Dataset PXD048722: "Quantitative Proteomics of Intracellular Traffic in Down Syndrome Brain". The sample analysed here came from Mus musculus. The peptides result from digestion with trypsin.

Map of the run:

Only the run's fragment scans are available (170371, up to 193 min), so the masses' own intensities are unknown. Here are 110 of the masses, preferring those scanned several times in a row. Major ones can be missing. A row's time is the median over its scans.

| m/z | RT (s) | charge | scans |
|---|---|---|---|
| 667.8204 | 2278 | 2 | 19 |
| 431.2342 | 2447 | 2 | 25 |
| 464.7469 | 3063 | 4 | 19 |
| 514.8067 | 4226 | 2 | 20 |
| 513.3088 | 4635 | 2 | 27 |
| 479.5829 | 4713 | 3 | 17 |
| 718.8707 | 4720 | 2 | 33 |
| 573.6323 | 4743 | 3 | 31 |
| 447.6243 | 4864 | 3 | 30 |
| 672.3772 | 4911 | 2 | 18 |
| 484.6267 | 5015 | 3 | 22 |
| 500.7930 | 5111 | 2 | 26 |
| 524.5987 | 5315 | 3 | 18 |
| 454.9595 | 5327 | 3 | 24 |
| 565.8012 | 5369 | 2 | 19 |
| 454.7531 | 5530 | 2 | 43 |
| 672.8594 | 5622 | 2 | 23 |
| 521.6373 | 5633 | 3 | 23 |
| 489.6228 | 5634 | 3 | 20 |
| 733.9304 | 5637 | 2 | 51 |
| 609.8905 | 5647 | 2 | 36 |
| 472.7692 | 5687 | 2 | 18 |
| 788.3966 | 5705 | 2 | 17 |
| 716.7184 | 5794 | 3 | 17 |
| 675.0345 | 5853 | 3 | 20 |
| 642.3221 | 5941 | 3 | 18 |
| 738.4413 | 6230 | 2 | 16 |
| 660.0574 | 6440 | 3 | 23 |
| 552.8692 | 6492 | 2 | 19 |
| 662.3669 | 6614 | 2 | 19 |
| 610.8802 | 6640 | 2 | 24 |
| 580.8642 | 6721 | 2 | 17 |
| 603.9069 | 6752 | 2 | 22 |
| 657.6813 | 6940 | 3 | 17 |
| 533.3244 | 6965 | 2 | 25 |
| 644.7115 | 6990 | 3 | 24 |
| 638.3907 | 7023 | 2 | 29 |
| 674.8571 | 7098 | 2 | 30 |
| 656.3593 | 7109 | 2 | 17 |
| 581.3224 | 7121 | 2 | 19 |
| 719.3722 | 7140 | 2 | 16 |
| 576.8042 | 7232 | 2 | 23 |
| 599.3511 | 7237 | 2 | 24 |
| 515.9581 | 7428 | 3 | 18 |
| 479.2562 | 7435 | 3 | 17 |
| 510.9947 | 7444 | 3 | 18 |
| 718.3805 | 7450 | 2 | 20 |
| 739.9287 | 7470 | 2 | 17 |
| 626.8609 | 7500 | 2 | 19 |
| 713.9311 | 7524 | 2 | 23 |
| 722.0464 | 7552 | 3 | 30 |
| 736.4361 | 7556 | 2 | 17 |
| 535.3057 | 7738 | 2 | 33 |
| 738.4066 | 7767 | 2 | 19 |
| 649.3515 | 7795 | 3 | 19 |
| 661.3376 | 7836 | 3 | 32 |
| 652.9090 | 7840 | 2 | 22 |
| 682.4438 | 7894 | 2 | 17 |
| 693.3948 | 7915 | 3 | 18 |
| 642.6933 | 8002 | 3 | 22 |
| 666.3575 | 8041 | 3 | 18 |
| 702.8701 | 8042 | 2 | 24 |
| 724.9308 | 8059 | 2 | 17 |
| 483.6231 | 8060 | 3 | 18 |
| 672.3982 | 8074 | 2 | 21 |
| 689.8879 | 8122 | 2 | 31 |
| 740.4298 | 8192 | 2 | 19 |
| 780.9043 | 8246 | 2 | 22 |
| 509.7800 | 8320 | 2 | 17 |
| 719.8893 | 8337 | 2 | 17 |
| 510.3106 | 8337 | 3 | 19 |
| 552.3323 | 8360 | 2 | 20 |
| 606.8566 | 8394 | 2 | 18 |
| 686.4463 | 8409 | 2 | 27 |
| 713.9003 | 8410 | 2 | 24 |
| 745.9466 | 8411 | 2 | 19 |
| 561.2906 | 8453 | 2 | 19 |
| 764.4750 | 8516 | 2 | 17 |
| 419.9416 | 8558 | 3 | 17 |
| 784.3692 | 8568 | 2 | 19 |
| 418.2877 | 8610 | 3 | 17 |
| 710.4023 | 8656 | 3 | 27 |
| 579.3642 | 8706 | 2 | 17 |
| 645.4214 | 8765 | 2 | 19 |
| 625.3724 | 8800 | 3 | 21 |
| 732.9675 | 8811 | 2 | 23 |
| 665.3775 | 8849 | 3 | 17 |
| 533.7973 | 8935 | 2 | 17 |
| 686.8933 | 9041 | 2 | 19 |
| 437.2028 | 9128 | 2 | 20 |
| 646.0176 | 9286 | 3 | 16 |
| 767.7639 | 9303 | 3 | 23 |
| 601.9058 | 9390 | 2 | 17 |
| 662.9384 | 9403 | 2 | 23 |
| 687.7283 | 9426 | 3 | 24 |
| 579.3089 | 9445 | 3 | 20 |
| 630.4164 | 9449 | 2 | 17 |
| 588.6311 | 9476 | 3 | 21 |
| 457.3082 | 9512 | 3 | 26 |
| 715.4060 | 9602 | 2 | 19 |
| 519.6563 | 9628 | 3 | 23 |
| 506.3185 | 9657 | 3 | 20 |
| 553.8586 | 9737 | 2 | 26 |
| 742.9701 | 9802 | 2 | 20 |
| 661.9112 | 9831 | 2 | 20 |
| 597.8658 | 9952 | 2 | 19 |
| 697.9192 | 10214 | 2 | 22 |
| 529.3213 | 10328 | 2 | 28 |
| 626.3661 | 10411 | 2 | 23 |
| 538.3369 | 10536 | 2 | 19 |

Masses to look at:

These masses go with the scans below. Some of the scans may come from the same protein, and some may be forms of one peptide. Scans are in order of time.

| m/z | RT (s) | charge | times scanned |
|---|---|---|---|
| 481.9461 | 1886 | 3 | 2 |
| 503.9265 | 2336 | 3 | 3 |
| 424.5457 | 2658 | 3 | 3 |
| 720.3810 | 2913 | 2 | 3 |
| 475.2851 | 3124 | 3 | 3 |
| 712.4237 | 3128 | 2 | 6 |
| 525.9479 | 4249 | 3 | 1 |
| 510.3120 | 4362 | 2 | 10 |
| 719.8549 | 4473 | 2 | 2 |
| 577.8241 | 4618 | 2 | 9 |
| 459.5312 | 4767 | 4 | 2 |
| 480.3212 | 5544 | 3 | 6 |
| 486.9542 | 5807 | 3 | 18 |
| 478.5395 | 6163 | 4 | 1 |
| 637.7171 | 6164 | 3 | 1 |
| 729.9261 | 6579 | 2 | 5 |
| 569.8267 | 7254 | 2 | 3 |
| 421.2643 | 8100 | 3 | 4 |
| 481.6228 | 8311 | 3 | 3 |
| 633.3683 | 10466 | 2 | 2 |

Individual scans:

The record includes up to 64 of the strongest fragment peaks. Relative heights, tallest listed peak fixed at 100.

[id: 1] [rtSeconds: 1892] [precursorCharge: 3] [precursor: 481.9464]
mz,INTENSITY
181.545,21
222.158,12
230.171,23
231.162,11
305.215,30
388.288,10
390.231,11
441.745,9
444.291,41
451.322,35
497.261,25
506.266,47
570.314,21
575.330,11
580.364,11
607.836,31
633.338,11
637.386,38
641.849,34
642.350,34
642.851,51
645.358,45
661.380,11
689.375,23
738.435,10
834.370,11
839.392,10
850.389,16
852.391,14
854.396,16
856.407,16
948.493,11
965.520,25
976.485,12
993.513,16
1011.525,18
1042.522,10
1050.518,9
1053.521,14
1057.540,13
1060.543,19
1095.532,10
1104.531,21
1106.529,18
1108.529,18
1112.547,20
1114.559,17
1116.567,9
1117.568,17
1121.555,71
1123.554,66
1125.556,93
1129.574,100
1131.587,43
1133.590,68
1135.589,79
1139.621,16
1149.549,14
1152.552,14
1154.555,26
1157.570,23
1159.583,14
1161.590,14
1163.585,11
Candidates:
  [+304.2071]-RMNTGEK[+304.2071] - fairly high
From: Syntaxin-binding protein 1 (Stxbp1, O08599)
Peaks accounted for:
b(1)^2+	231.162
intact tag	305.215
y(1)	451.322
b(6)^2+	497.261
b(2)-NH3	575.330
y(2)	580.364
y(3)	637.386
b(3)-NH3	689.375
y(4)	738.435
a(6)	965.520
b(6)-NH3	976.485
b(6)	993.513

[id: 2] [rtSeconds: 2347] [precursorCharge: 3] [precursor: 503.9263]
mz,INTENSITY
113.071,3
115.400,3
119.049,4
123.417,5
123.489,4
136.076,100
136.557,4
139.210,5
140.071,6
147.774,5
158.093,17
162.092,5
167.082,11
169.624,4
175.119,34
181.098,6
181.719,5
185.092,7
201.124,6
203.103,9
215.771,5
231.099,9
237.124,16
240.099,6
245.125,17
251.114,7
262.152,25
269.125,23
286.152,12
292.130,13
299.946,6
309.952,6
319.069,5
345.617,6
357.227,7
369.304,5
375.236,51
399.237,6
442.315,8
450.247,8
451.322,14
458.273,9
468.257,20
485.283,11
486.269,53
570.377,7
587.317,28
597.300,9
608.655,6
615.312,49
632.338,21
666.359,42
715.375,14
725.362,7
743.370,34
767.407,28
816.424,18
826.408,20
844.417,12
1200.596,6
Candidates:
  ERISEQTYQLSR - high
From: Syntaxin-binding protein 1 (Stxbp1, O08599)
Peaks accounted for:
immonium Y	136.076
y(1)-NH3	158.093
y(1)	175.119
int IS	201.124
y(2)-NH3	245.125
y(2)	262.152
b(2)-NH3	269.125
b(2)	286.152
int YQ	292.130
y(3)-H2O	357.227
y(3)	375.236
b(3)	399.237
a(4)	458.273
b(4)-H2O	468.257
y(4)-H2O	485.283
b(4)	486.269
a(5)	587.317
b(5)-H2O	597.300
b(5)	615.312
y(5)	666.359
a(6)	715.375
b(6)-H2O	725.362
b(6)	743.370
y(6)	767.407
a(7)	816.424
b(7)-H2O	826.408
b(7)	844.417

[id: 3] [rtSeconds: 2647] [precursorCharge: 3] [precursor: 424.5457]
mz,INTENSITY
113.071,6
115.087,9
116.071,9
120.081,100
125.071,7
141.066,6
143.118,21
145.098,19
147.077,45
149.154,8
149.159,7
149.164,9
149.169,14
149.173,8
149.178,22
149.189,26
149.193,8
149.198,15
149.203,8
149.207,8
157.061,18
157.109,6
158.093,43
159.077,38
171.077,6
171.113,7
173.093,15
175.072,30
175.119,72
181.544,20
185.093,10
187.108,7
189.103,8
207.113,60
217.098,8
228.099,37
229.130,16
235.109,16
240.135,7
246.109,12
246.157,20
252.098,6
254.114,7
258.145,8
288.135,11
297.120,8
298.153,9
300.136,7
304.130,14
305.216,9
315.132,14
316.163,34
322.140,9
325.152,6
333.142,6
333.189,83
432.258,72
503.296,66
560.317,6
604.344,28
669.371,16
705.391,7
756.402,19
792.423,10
Candidates:
  SSASFSTTAVSAR - high
From: Syntaxin-binding protein 1 (Stxbp1, O08599)
Peaks accounted for:
immonium F	120.081
int SA-H2O	141.066
int AV-CO	143.118
int TA-CO	145.098
a(2)	147.077
b(2)-H2O	157.061
y(1)-H2O	157.109
y(1)-NH3	158.093
int SA	159.077
int AV	171.113
int TA	173.093
b(2)	175.072
y(1)	175.119
int VS	187.108
int SF-CO	207.113
int SF-H2O	217.098
b(3)-H2O	228.099
y(2)-NH3	229.130
int SF	235.109
int AVS-H2O	240.135
b(3)	246.109
y(2)	246.157
int AVS	258.145
int SFS-H2O	304.130
b(4)-H2O	315.132
y(3)-NH3	316.163
int SFS	322.140
b(4)	333.142
y(3)	333.189
y(4)	432.258
y(5)	503.296
y(6)	604.344
y(7)	705.391
y(8)	792.423

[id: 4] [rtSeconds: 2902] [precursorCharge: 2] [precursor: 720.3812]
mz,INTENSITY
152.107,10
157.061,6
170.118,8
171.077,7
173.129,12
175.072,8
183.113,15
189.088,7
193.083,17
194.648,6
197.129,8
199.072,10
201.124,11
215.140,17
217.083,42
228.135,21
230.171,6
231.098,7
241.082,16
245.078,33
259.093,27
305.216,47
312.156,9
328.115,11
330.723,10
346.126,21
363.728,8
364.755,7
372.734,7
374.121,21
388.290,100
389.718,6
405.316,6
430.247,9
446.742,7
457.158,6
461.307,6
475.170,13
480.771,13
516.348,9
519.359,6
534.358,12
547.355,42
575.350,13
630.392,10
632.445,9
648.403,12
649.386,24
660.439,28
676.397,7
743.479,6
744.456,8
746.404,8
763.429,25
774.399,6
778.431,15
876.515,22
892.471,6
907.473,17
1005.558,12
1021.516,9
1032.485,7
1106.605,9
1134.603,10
Candidates:
  LNK[+304.2071]TDEEISS - high
From: Syntaxin-binding protein 1 (Stxbp1, O08599)
Peaks accounted for:
y(2)-H2O	175.072
y(2)	193.083
b(2)	228.135
intact tag	305.216
b(5)-NH3^2+	430.247
a(3)	632.445
b(3)	660.439
b(4)-H2O	743.479
b(4)-NH3	744.456
b(5)	876.515
b(6)	1005.558
a(7)	1106.605
b(7)	1134.603

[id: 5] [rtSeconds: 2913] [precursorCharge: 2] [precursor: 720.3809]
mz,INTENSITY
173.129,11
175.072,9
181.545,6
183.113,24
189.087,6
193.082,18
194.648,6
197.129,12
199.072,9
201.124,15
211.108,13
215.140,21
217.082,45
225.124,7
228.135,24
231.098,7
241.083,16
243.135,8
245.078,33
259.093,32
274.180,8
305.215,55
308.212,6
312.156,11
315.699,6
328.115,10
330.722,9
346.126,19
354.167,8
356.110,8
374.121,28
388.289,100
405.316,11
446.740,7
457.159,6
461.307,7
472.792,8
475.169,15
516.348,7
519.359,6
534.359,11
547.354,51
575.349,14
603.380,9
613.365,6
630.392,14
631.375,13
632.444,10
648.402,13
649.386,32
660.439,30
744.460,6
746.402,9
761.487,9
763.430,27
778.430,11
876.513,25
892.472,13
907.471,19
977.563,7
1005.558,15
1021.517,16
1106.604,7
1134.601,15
Same precursor as scan 4 and at about the same time. The peaks in common include that scan's b(2), b(3), b(5), b(6), b(7) and y(2).
Candidates:
  LNK[+304.2071]TDEEISS - high
From: Syntaxin-binding protein 1 (Stxbp1, O08599)
Peaks accounted for:
y(2)-H2O	175.072
y(2)	193.082
b(2)-NH3	211.108
b(2)	228.135
intact tag	305.215
a(3)	632.444
b(3)	660.439
b(4)-NH3	744.460
b(4)	761.487
b(5)	876.513
a(6)	977.563
b(6)	1005.558
a(7)	1106.604
b(7)	1134.601

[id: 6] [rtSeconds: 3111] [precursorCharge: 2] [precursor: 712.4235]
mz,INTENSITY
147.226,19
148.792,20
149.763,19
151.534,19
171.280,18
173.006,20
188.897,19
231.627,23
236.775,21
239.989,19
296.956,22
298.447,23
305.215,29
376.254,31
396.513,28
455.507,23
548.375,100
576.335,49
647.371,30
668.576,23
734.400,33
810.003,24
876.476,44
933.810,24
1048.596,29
Candidates:
  [+304.2071]-AQPSTSPK[+304.2071] - medium
From: Cytoplasmic 60S subunit biogenesis factor ZNF622 (Znf622, Q91VY9), if the peptide is right
Peaks accounted for:
intact tag	305.215
b(1)	376.254
y(2)	548.375
b(6)	876.476
y(7)	1048.596

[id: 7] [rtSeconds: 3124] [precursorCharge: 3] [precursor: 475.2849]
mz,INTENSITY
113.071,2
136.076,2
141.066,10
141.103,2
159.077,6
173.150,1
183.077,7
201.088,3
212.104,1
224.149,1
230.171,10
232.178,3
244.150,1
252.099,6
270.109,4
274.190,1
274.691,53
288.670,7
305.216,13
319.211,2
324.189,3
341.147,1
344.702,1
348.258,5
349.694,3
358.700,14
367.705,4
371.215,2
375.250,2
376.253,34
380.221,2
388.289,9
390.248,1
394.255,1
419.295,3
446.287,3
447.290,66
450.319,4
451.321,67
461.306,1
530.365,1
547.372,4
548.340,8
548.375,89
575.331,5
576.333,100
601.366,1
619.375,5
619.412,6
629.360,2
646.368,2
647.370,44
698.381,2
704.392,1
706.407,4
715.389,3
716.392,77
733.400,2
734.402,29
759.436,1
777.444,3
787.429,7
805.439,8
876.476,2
Candidates:
  [+304.2071]-AQPSTSPK[+304.2071] - fairly high
From: Cytoplasmic 60S subunit biogenesis factor ZNF622 (Znf622, Q91VY9)
Peaks accounted for:
y(2)^2+	274.691
intact tag	305.216
a(1)	348.258
b(1)	376.253
y(1)	451.321
y(2)-H2O	530.365
y(2)	548.375
b(3)	601.366
b(6)	876.476

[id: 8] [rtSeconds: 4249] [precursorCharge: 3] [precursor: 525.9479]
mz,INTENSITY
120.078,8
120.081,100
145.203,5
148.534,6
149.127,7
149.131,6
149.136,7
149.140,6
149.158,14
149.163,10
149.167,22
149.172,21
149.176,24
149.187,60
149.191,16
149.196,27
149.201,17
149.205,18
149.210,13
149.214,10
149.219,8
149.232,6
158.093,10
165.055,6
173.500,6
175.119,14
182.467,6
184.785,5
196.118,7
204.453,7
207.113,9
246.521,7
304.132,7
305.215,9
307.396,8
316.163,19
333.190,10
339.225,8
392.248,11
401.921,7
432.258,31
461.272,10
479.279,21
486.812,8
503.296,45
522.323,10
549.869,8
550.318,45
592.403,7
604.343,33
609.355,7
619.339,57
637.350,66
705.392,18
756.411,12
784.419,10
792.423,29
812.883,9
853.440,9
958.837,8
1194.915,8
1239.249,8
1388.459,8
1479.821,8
Relative to scan 3, the neutral mass is about 304.21 Da heavier. Recurring here: that scan's y(1), y(3), y(4), y(5), y(6), y(7) and y(8). Shifted by that mass: scan 3's b(2) to 479.279, b(3) to 550.318, b(4) to 637.350.
Candidates:
  [+304.2071]-SSASFSTTAVSAR - high
From: Syntaxin-binding protein 1 (Stxbp1, O08599)
Peaks accounted for:
immonium F	120.081
y(1)-NH3	158.093
y(1)	175.119
intact tag	305.215
y(3)-NH3	316.163
y(3)	333.190
b(1)	392.248
y(4)	432.258
b(2)-H2O	461.272
b(2)	479.279
y(5)	503.296
a(3)	522.323
b(3)	550.318
y(6)	604.343
a(4)	609.355
b(4)-H2O	619.339
b(4)	637.350
y(7)	705.392
b(5)	784.419
y(8)	792.423
b(6)-H2O	853.440

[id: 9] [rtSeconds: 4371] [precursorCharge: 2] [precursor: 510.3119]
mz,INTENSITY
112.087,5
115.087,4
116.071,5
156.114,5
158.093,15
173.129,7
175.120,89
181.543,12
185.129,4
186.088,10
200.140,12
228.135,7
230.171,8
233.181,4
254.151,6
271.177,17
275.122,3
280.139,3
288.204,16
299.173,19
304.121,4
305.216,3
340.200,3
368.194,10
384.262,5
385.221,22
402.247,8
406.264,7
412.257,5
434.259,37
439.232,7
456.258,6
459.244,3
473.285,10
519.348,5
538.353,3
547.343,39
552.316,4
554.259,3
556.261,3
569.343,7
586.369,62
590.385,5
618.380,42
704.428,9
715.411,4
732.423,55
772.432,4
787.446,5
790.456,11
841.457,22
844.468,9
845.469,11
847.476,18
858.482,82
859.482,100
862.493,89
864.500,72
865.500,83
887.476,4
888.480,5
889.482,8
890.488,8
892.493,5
Candidates: unidentified

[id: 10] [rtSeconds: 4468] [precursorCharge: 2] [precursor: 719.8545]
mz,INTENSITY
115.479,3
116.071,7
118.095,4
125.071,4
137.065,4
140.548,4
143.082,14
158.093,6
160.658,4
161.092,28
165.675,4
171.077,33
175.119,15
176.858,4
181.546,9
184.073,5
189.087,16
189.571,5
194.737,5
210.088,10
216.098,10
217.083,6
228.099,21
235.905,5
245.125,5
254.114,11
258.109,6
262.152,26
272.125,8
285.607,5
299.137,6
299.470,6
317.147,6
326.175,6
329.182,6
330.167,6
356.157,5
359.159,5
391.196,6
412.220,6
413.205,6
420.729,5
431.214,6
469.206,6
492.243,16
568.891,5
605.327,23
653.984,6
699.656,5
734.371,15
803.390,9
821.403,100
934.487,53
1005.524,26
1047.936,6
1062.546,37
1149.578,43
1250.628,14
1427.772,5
Candidates: no peptide assigned

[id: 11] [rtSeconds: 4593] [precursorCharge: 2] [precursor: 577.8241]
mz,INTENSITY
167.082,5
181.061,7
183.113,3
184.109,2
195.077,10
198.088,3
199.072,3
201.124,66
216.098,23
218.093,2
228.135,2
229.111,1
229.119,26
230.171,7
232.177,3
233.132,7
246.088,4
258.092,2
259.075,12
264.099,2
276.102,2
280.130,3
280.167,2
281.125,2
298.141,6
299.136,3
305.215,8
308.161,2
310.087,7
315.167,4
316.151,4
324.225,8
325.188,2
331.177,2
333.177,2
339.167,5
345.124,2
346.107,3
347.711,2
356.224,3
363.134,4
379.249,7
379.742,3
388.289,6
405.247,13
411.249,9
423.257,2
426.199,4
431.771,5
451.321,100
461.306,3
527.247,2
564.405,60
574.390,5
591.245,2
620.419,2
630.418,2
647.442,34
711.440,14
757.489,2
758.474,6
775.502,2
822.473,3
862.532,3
Candidates:
  DLSQM[+15.9949]LK[+304.2071] - high
From: Syntaxin-binding protein 1 (Stxbp1, O08599) (or a close relative)
Peaks accounted for:
int SQ-H2O	198.088
a(2)	201.124
int SQ	216.098
b(2)	229.119
int QM[+15.9949]	276.102
b(3)-H2O	298.141
intact tag	305.215
b(3)	316.151
int SQM[+15.9949]-H2O	345.124
int SQM[+15.9949]	363.134
b(4)-H2O	426.199
y(1)	451.321
b(5)-CH4SO	527.247
y(2)	564.405
b(5)	591.245
y(3)-CH4SO	647.442
y(3)	711.440
y(4)-CH4SO	775.502
y(4)-NH3	822.473
y(5)-CH4SO	862.532

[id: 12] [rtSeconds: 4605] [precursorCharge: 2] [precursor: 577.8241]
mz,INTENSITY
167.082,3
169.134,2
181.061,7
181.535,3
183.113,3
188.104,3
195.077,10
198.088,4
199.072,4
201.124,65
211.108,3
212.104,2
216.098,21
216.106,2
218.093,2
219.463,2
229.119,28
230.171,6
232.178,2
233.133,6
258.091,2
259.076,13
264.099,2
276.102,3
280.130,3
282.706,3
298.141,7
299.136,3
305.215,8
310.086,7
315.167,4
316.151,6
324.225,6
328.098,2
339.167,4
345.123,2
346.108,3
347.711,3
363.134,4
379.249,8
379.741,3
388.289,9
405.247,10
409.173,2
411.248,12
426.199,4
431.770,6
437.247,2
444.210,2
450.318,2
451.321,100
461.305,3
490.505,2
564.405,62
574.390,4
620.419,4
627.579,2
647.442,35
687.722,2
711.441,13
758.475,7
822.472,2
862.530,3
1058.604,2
Same precursor as scan 11 and at about the same time. The peaks in common include scan 11's b(2), b(3), y(1), y(2) and y(3).
Candidates:
  DLSQM[+15.9949]LK[+304.2071] - high
From: Syntaxin-binding protein 1 (Stxbp1, O08599) (or a close relative)
Peaks accounted for:
int SQ-CO	188.104
int SQ-H2O	198.088
a(2)	201.124
b(2)-H2O	211.108
int SQ	216.098
b(2)	229.119
int QM[+15.9949]	276.102
b(3)-H2O	298.141
intact tag	305.215
b(3)	316.151
int SQM[+15.9949]-H2O	345.123
int SQM[+15.9949]	363.134
b(4)-H2O	426.199
b(4)	444.210
y(1)	451.321
y(2)	564.405
y(3)-CH4SO	647.442
y(3)	711.441
y(4)-NH3	822.472
y(5)-CH4SO	862.530

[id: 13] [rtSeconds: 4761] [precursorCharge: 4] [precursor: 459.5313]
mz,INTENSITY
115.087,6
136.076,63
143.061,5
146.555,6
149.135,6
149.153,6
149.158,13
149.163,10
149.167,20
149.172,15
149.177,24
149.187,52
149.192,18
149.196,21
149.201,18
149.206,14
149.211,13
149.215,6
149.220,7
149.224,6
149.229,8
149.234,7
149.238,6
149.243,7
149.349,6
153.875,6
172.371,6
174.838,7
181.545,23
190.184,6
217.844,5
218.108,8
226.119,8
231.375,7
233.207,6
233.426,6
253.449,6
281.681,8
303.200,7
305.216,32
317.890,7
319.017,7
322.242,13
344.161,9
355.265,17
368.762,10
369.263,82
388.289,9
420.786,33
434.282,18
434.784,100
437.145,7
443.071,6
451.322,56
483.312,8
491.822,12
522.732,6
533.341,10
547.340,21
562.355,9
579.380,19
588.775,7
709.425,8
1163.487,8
Candidates:
  [+304.2071]-K[+304.2071]MPQYQK[+304.2071] - high
From: Syntaxin-binding protein 1 (Stxbp1, O08599) (or a close relative)
Peaks accounted for:
immonium Y	136.076
y(2)-NH3^2+	281.681
intact tag	305.216
b(1)^2+	369.263
b(2)^2+	434.784
y(1)	451.322
b(3)^2+	483.312
b(4)^2+	547.340
y(2)-NH3	562.355
y(2)	579.380

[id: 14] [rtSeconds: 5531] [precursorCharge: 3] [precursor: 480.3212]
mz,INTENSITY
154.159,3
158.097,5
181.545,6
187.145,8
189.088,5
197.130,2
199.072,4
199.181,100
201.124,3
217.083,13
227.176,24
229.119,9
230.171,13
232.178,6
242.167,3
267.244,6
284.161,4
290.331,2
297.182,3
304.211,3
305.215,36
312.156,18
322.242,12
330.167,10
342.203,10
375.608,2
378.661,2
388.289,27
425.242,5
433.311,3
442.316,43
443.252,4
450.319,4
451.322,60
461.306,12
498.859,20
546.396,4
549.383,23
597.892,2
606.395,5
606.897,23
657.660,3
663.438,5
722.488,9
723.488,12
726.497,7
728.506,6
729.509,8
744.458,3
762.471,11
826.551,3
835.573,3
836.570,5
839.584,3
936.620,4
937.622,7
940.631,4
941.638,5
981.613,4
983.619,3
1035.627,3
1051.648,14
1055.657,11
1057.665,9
Candidates:
  LLDTLK[+304.2071]K[+304.2071] - high
From: Syntaxin-binding protein 1 (Stxbp1, O08599)
Peaks accounted for:
int DT-CO	189.088
int DT-H2O	199.072
a(2)	199.181
int LD-CO	201.124
int DT	217.083
b(2)	227.176
int LD	229.119
intact tag	305.215
int LDT-H2O	312.156
int LDT	330.167
b(3)	342.203
b(4)-H2O	425.242
y(1)-H2O	433.311
y(2)^2+	442.316
b(4)	443.252
y(1)	451.322
y(3)^2+	498.859
int LK[+304.2071]	546.396
y(4)^2+	549.383
y(5)-H2O^2+	597.892
y(5)^2+	606.897
y(6)^2+	663.438
int DTLK[+304.2071]	762.471

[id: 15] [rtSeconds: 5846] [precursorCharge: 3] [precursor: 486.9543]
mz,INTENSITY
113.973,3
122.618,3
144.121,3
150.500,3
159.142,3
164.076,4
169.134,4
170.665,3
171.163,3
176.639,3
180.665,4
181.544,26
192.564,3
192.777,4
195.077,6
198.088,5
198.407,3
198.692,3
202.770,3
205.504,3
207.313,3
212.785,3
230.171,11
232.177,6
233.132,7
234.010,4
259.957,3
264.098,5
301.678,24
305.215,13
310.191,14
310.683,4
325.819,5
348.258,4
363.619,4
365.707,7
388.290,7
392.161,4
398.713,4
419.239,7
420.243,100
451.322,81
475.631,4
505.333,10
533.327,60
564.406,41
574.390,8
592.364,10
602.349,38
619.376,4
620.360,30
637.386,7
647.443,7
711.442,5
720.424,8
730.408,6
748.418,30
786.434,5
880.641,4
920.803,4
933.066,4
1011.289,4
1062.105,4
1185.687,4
Against scan 11, this peptide measures about 304.21 Da heavier. Shared peaks include scan 11's y(1), y(2) and y(3). Shifted by that mass: that scan's b(2) to 533.327, b(3) to 620.360.
Candidates:
  [+304.2071]-DLSQM[+15.9949]LK[+304.2071] - fairly high
  [+304.2071]-DLSQM[+15.9949]IK[+304.2071] - very low
These differ only by I and L, which have the same mass.
From: Syntaxin-binding protein 1 (Stxbp1, O08599) (or a close relative)
Peaks accounted for, taking the likeliest candidate:
intact tag	305.215
b(1)	420.243
y(1)	451.322
a(2)	505.333
b(2)	533.327
y(2)	564.406
a(3)	592.364
b(3)-H2O	602.349
b(3)	620.360
y(3)-CH4SO	647.443
y(3)	711.442
a(4)	720.424
b(4)-H2O	730.408
b(4)	748.418

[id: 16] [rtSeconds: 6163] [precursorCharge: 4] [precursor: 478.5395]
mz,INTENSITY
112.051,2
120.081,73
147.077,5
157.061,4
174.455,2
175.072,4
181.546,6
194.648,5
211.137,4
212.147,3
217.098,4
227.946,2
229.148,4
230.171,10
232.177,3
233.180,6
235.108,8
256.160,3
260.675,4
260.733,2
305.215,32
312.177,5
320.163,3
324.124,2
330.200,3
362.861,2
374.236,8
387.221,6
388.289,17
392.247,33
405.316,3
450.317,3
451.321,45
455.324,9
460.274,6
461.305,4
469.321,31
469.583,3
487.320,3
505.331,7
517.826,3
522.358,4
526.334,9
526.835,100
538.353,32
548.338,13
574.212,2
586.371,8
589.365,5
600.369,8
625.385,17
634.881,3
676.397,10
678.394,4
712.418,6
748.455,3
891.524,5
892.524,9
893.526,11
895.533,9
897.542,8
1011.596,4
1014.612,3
Candidates:
  [+304.2071]-SLK[+304.2071]DFSSSK[+304.2071] - high
From: Syntaxin-binding protein 1 (Stxbp1, O08599)
Peaks accounted for:
immonium F	120.081
int SS-CO	147.077
int SS-H2O	157.061
int SS	175.072
int FS-H2O	217.098
int FS	235.108
y(2)-H2O^2+	260.675
intact tag	305.215
b(1)	392.247
y(1)	451.321
b(3)^2+	469.321
b(2)-H2O	487.320
b(2)	505.331
b(4)-H2O^2+	517.826
b(4)^2+	526.835
y(2)	538.353
int K[+304.2071]D	548.338
b(5)^2+	600.369
y(3)	625.385
b(6)-H2O^2+	634.881
b(7)-H2O^2+	678.394
y(4)	712.418

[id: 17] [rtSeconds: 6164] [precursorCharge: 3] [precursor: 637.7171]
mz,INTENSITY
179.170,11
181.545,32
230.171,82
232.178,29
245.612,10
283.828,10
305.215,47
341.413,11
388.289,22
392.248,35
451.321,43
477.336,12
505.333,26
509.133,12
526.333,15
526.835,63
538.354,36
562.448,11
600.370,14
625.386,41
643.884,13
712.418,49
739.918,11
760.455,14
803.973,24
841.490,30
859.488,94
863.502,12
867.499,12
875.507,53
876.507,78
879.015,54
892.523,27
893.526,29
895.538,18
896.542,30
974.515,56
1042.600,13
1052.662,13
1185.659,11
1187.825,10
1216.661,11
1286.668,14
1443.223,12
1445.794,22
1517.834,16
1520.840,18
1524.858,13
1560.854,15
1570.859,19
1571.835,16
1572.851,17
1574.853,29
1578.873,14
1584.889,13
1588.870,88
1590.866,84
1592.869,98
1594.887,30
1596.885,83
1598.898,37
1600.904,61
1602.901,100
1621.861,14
Same neutral mass as scan 16, at another charge and at about the same time. Shared peaks include that scan's b(1), b(2), b(4)^2+, b(5)^2+, y(1), y(2), y(3) and y(4).
Candidates:
  [+304.2071]-SLK[+304.2071]DFSSSK[+304.2071] - high
From: Syntaxin-binding protein 1 (Stxbp1, O08599)
Peaks accounted for:
intact tag	305.215
b(1)	392.248
y(1)	451.321
a(2)	477.336
b(2)	505.333
b(4)^2+	526.835
y(2)	538.354
b(5)^2+	600.370
y(3)	625.386
b(6)^2+	643.884
y(4)	712.418
y(8)^2+	760.455
y(5)	859.488
y(6)	974.515
b(4)	1052.662

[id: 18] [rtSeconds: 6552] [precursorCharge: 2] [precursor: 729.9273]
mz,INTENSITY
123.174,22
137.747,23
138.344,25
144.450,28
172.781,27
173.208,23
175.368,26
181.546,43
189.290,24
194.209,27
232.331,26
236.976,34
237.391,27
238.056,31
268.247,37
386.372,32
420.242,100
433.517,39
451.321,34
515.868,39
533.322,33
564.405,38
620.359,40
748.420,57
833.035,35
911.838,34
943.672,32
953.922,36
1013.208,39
Same neutral mass as scan 15, at another charge, but 12 min later. Recurring here: that scan's b(1), b(2), b(3), b(4), y(1) and y(2).
Candidates:
  [+304.2071]-DLSQM[+15.9949]LK[+304.2071] - fairly high
  [+304.2071]-DLSQM[+15.9949]IK[+304.2071] - very low
These differ only by I and L, which have the same mass.
From: Syntaxin-binding protein 1 (Stxbp1, O08599) (or a close relative)
Peaks accounted for, taking the likeliest candidate:
b(1)	420.242
y(1)	451.321
b(2)	533.322
y(2)	564.405
b(3)	620.359
b(4)	748.420

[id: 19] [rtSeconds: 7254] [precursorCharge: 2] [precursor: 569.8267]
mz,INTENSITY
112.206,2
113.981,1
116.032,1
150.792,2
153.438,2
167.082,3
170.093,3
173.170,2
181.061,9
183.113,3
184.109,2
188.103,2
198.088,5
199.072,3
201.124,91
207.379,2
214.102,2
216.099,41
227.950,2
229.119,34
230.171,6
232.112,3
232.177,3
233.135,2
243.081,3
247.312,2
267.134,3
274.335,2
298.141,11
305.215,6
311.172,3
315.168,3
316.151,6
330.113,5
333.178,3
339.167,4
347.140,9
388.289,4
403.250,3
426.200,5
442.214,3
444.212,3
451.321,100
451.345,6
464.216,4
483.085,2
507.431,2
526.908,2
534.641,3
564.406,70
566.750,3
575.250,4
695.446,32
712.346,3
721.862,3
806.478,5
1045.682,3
Relative to scan 11, this peptide measures about 15.99 Da lighter. Recurring here: scan 11's b(2), b(3), y(1) and y(2). Shifted by that mass: scan 11's b(5) to 575.250, y(3) to 695.446.
Candidates:
  DLSQMLK[+304.2071] - fairly high
From: Syntaxin-binding protein 1 (Stxbp1, O08599) (or a close relative)
Peaks accounted for:
int SQ-CO	188.103
int SQ-H2O	198.088
a(2)	201.124
int SQ	216.099
b(2)	229.119
b(3)-H2O	298.141
intact tag	305.215
b(3)	316.151
int SQM	347.140
b(4)-H2O	426.200
b(4)	444.212
y(1)	451.321
y(2)	564.406
b(5)	575.250
y(3)	695.446
y(4)-NH3	806.478

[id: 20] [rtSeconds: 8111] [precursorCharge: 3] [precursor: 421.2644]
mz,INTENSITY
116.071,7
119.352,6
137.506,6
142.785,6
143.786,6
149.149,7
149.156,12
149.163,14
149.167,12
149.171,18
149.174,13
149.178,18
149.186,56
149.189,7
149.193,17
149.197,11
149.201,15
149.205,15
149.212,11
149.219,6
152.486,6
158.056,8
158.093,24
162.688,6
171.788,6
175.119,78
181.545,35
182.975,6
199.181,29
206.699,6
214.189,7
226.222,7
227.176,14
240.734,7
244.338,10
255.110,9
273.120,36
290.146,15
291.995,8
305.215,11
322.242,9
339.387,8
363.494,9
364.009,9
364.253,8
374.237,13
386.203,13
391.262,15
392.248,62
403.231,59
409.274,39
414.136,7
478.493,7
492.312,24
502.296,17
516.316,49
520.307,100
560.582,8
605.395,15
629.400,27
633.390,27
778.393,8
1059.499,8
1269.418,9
Candidates:
  [+304.2071]-SQLLILDR - fairly high
  [+304.2071]-SQLLIIDR - very low
These differ only by I and L, which have the same mass.
From: Syntaxin-binding protein 1 (Stxbp1, O08599) (or a close relative)
Peaks accounted for, taking the likeliest candidate:
y(1)-NH3	158.093
y(1)	175.119
int LL-CO	199.181
int LL	227.176
y(2)-NH3	273.120
y(2)	290.146
intact tag	305.215
a(1)	364.253
y(3)-NH3	386.203
b(1)	392.248
y(3)	403.231
a(2)	492.312
b(2)-H2O	502.296
y(4)	516.316
b(2)	520.307
a(3)	605.395
y(5)	629.400
b(3)	633.390

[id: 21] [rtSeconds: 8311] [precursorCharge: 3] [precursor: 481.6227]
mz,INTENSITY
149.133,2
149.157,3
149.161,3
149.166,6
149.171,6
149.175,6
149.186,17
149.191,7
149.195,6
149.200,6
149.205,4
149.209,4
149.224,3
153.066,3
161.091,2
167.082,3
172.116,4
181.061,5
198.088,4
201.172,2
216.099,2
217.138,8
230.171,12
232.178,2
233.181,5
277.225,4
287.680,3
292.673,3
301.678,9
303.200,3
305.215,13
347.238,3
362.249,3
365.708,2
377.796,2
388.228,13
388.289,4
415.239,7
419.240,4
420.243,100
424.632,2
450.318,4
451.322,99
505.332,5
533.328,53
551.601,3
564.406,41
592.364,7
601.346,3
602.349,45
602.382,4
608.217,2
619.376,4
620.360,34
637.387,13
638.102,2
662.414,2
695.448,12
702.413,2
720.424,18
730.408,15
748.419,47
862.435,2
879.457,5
Relative to scan 19, the neutral mass is about 304.21 Da heavier. The peaks in common include that scan's y(1), y(2) and y(3). Shifted by that mass: that scan's b(2) to 533.328, b(3) to 620.360, b(4) to 748.419, b(5) to 879.457.
Candidates:
  [+304.2071]-DLSQMLK[+304.2071] - fairly high
  [+304.2071]-DLSQMIK[+304.2071] - very low
These differ only by I and L, which have the same mass.
From: Syntaxin-binding protein 1 (Stxbp1, O08599) (or a close relative)
Peaks accounted for, taking the likeliest candidate:
int SQ-H2O	198.088
int SQ	216.099
intact tag	305.215
b(1)	420.243
y(1)	451.322
a(2)	505.332
b(2)	533.328
y(2)	564.406
a(3)	592.364
b(3)-H2O	602.349
b(3)	620.360
y(3)	695.448
a(4)	720.424
b(4)-H2O	730.408
b(4)	748.419
b(5)-NH3	862.435
b(5)	879.457

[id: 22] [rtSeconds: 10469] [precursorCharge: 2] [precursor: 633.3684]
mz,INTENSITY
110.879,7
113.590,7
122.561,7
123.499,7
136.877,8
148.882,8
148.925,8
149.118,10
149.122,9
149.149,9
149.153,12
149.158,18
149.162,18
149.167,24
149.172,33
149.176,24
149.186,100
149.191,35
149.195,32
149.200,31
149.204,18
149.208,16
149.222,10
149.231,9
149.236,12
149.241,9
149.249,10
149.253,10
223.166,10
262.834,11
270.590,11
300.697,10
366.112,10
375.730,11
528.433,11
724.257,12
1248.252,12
Candidates: unidentified

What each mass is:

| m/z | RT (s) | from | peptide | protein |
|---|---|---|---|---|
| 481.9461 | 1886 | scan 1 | [+304.2071]-RMNTGEK[+304.2071] | Stxbp1 |
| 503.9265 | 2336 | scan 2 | ERISEQTYQLSR | Stxbp1 |
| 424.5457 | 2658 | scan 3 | SSASFSTTAVSAR | Stxbp1 |
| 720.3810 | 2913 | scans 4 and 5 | LNK[+304.2071]TDEEISS | Stxbp1 |
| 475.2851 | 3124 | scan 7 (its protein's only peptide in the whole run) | [+304.2071]-AQPSTSPK[+304.2071] | Znf622 (rests on one peptide) |
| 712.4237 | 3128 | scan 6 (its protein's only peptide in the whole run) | [+304.2071]-AQPSTSPK[+304.2071] (uncertain) | Znf622, if the peptide is right (rests on one peptide) |
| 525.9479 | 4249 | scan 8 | [+304.2071]-SSASFSTTAVSAR | Stxbp1 |
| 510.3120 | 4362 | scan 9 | unknown | - |
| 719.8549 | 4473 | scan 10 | unknown | - |
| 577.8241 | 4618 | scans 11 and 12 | DLSQM[+15.9949]LK[+304.2071] | Stxbp1 (or a close relative) |
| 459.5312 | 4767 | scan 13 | [+304.2071]-K[+304.2071]MPQYQK[+304.2071] | Stxbp1 (or a close relative) |
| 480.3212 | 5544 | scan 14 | LLDTLK[+304.2071]K[+304.2071] | Stxbp1 |
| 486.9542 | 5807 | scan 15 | [+304.2071]-DLSQM[+15.9949]LK[+304.2071] | Stxbp1 (or a close relative) |
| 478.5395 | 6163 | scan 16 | [+304.2071]-SLK[+304.2071]DFSSSK[+304.2071] | Stxbp1 |
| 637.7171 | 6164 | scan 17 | [+304.2071]-SLK[+304.2071]DFSSSK[+304.2071] | Stxbp1 |
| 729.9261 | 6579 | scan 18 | [+304.2071]-DLSQM[+15.9949]LK[+304.2071] | Stxbp1 (or a close relative) |
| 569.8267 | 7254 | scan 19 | DLSQMLK[+304.2071] | Stxbp1 (or a close relative) |
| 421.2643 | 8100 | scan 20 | [+304.2071]-SQLLILDR | Stxbp1 (or a close relative) |
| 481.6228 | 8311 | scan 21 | [+304.2071]-DLSQMLK[+304.2071] | Stxbp1 (or a close relative) |
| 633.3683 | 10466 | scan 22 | unknown | - |

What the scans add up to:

- Scans 1, 2, 3, 4, 5, 8, 11, 12, 13, 14, 15, 16, 17, 18, 19, 20 and 21: 9 peptides of Syntaxin-binding protein 1 (Stxbp1, O08599). These scans cover residues 228-235, 306-321, 326-339, 466-477, 506-518 and 578-594 of its 594 residues. 3 of the peptides could also come from a close relative.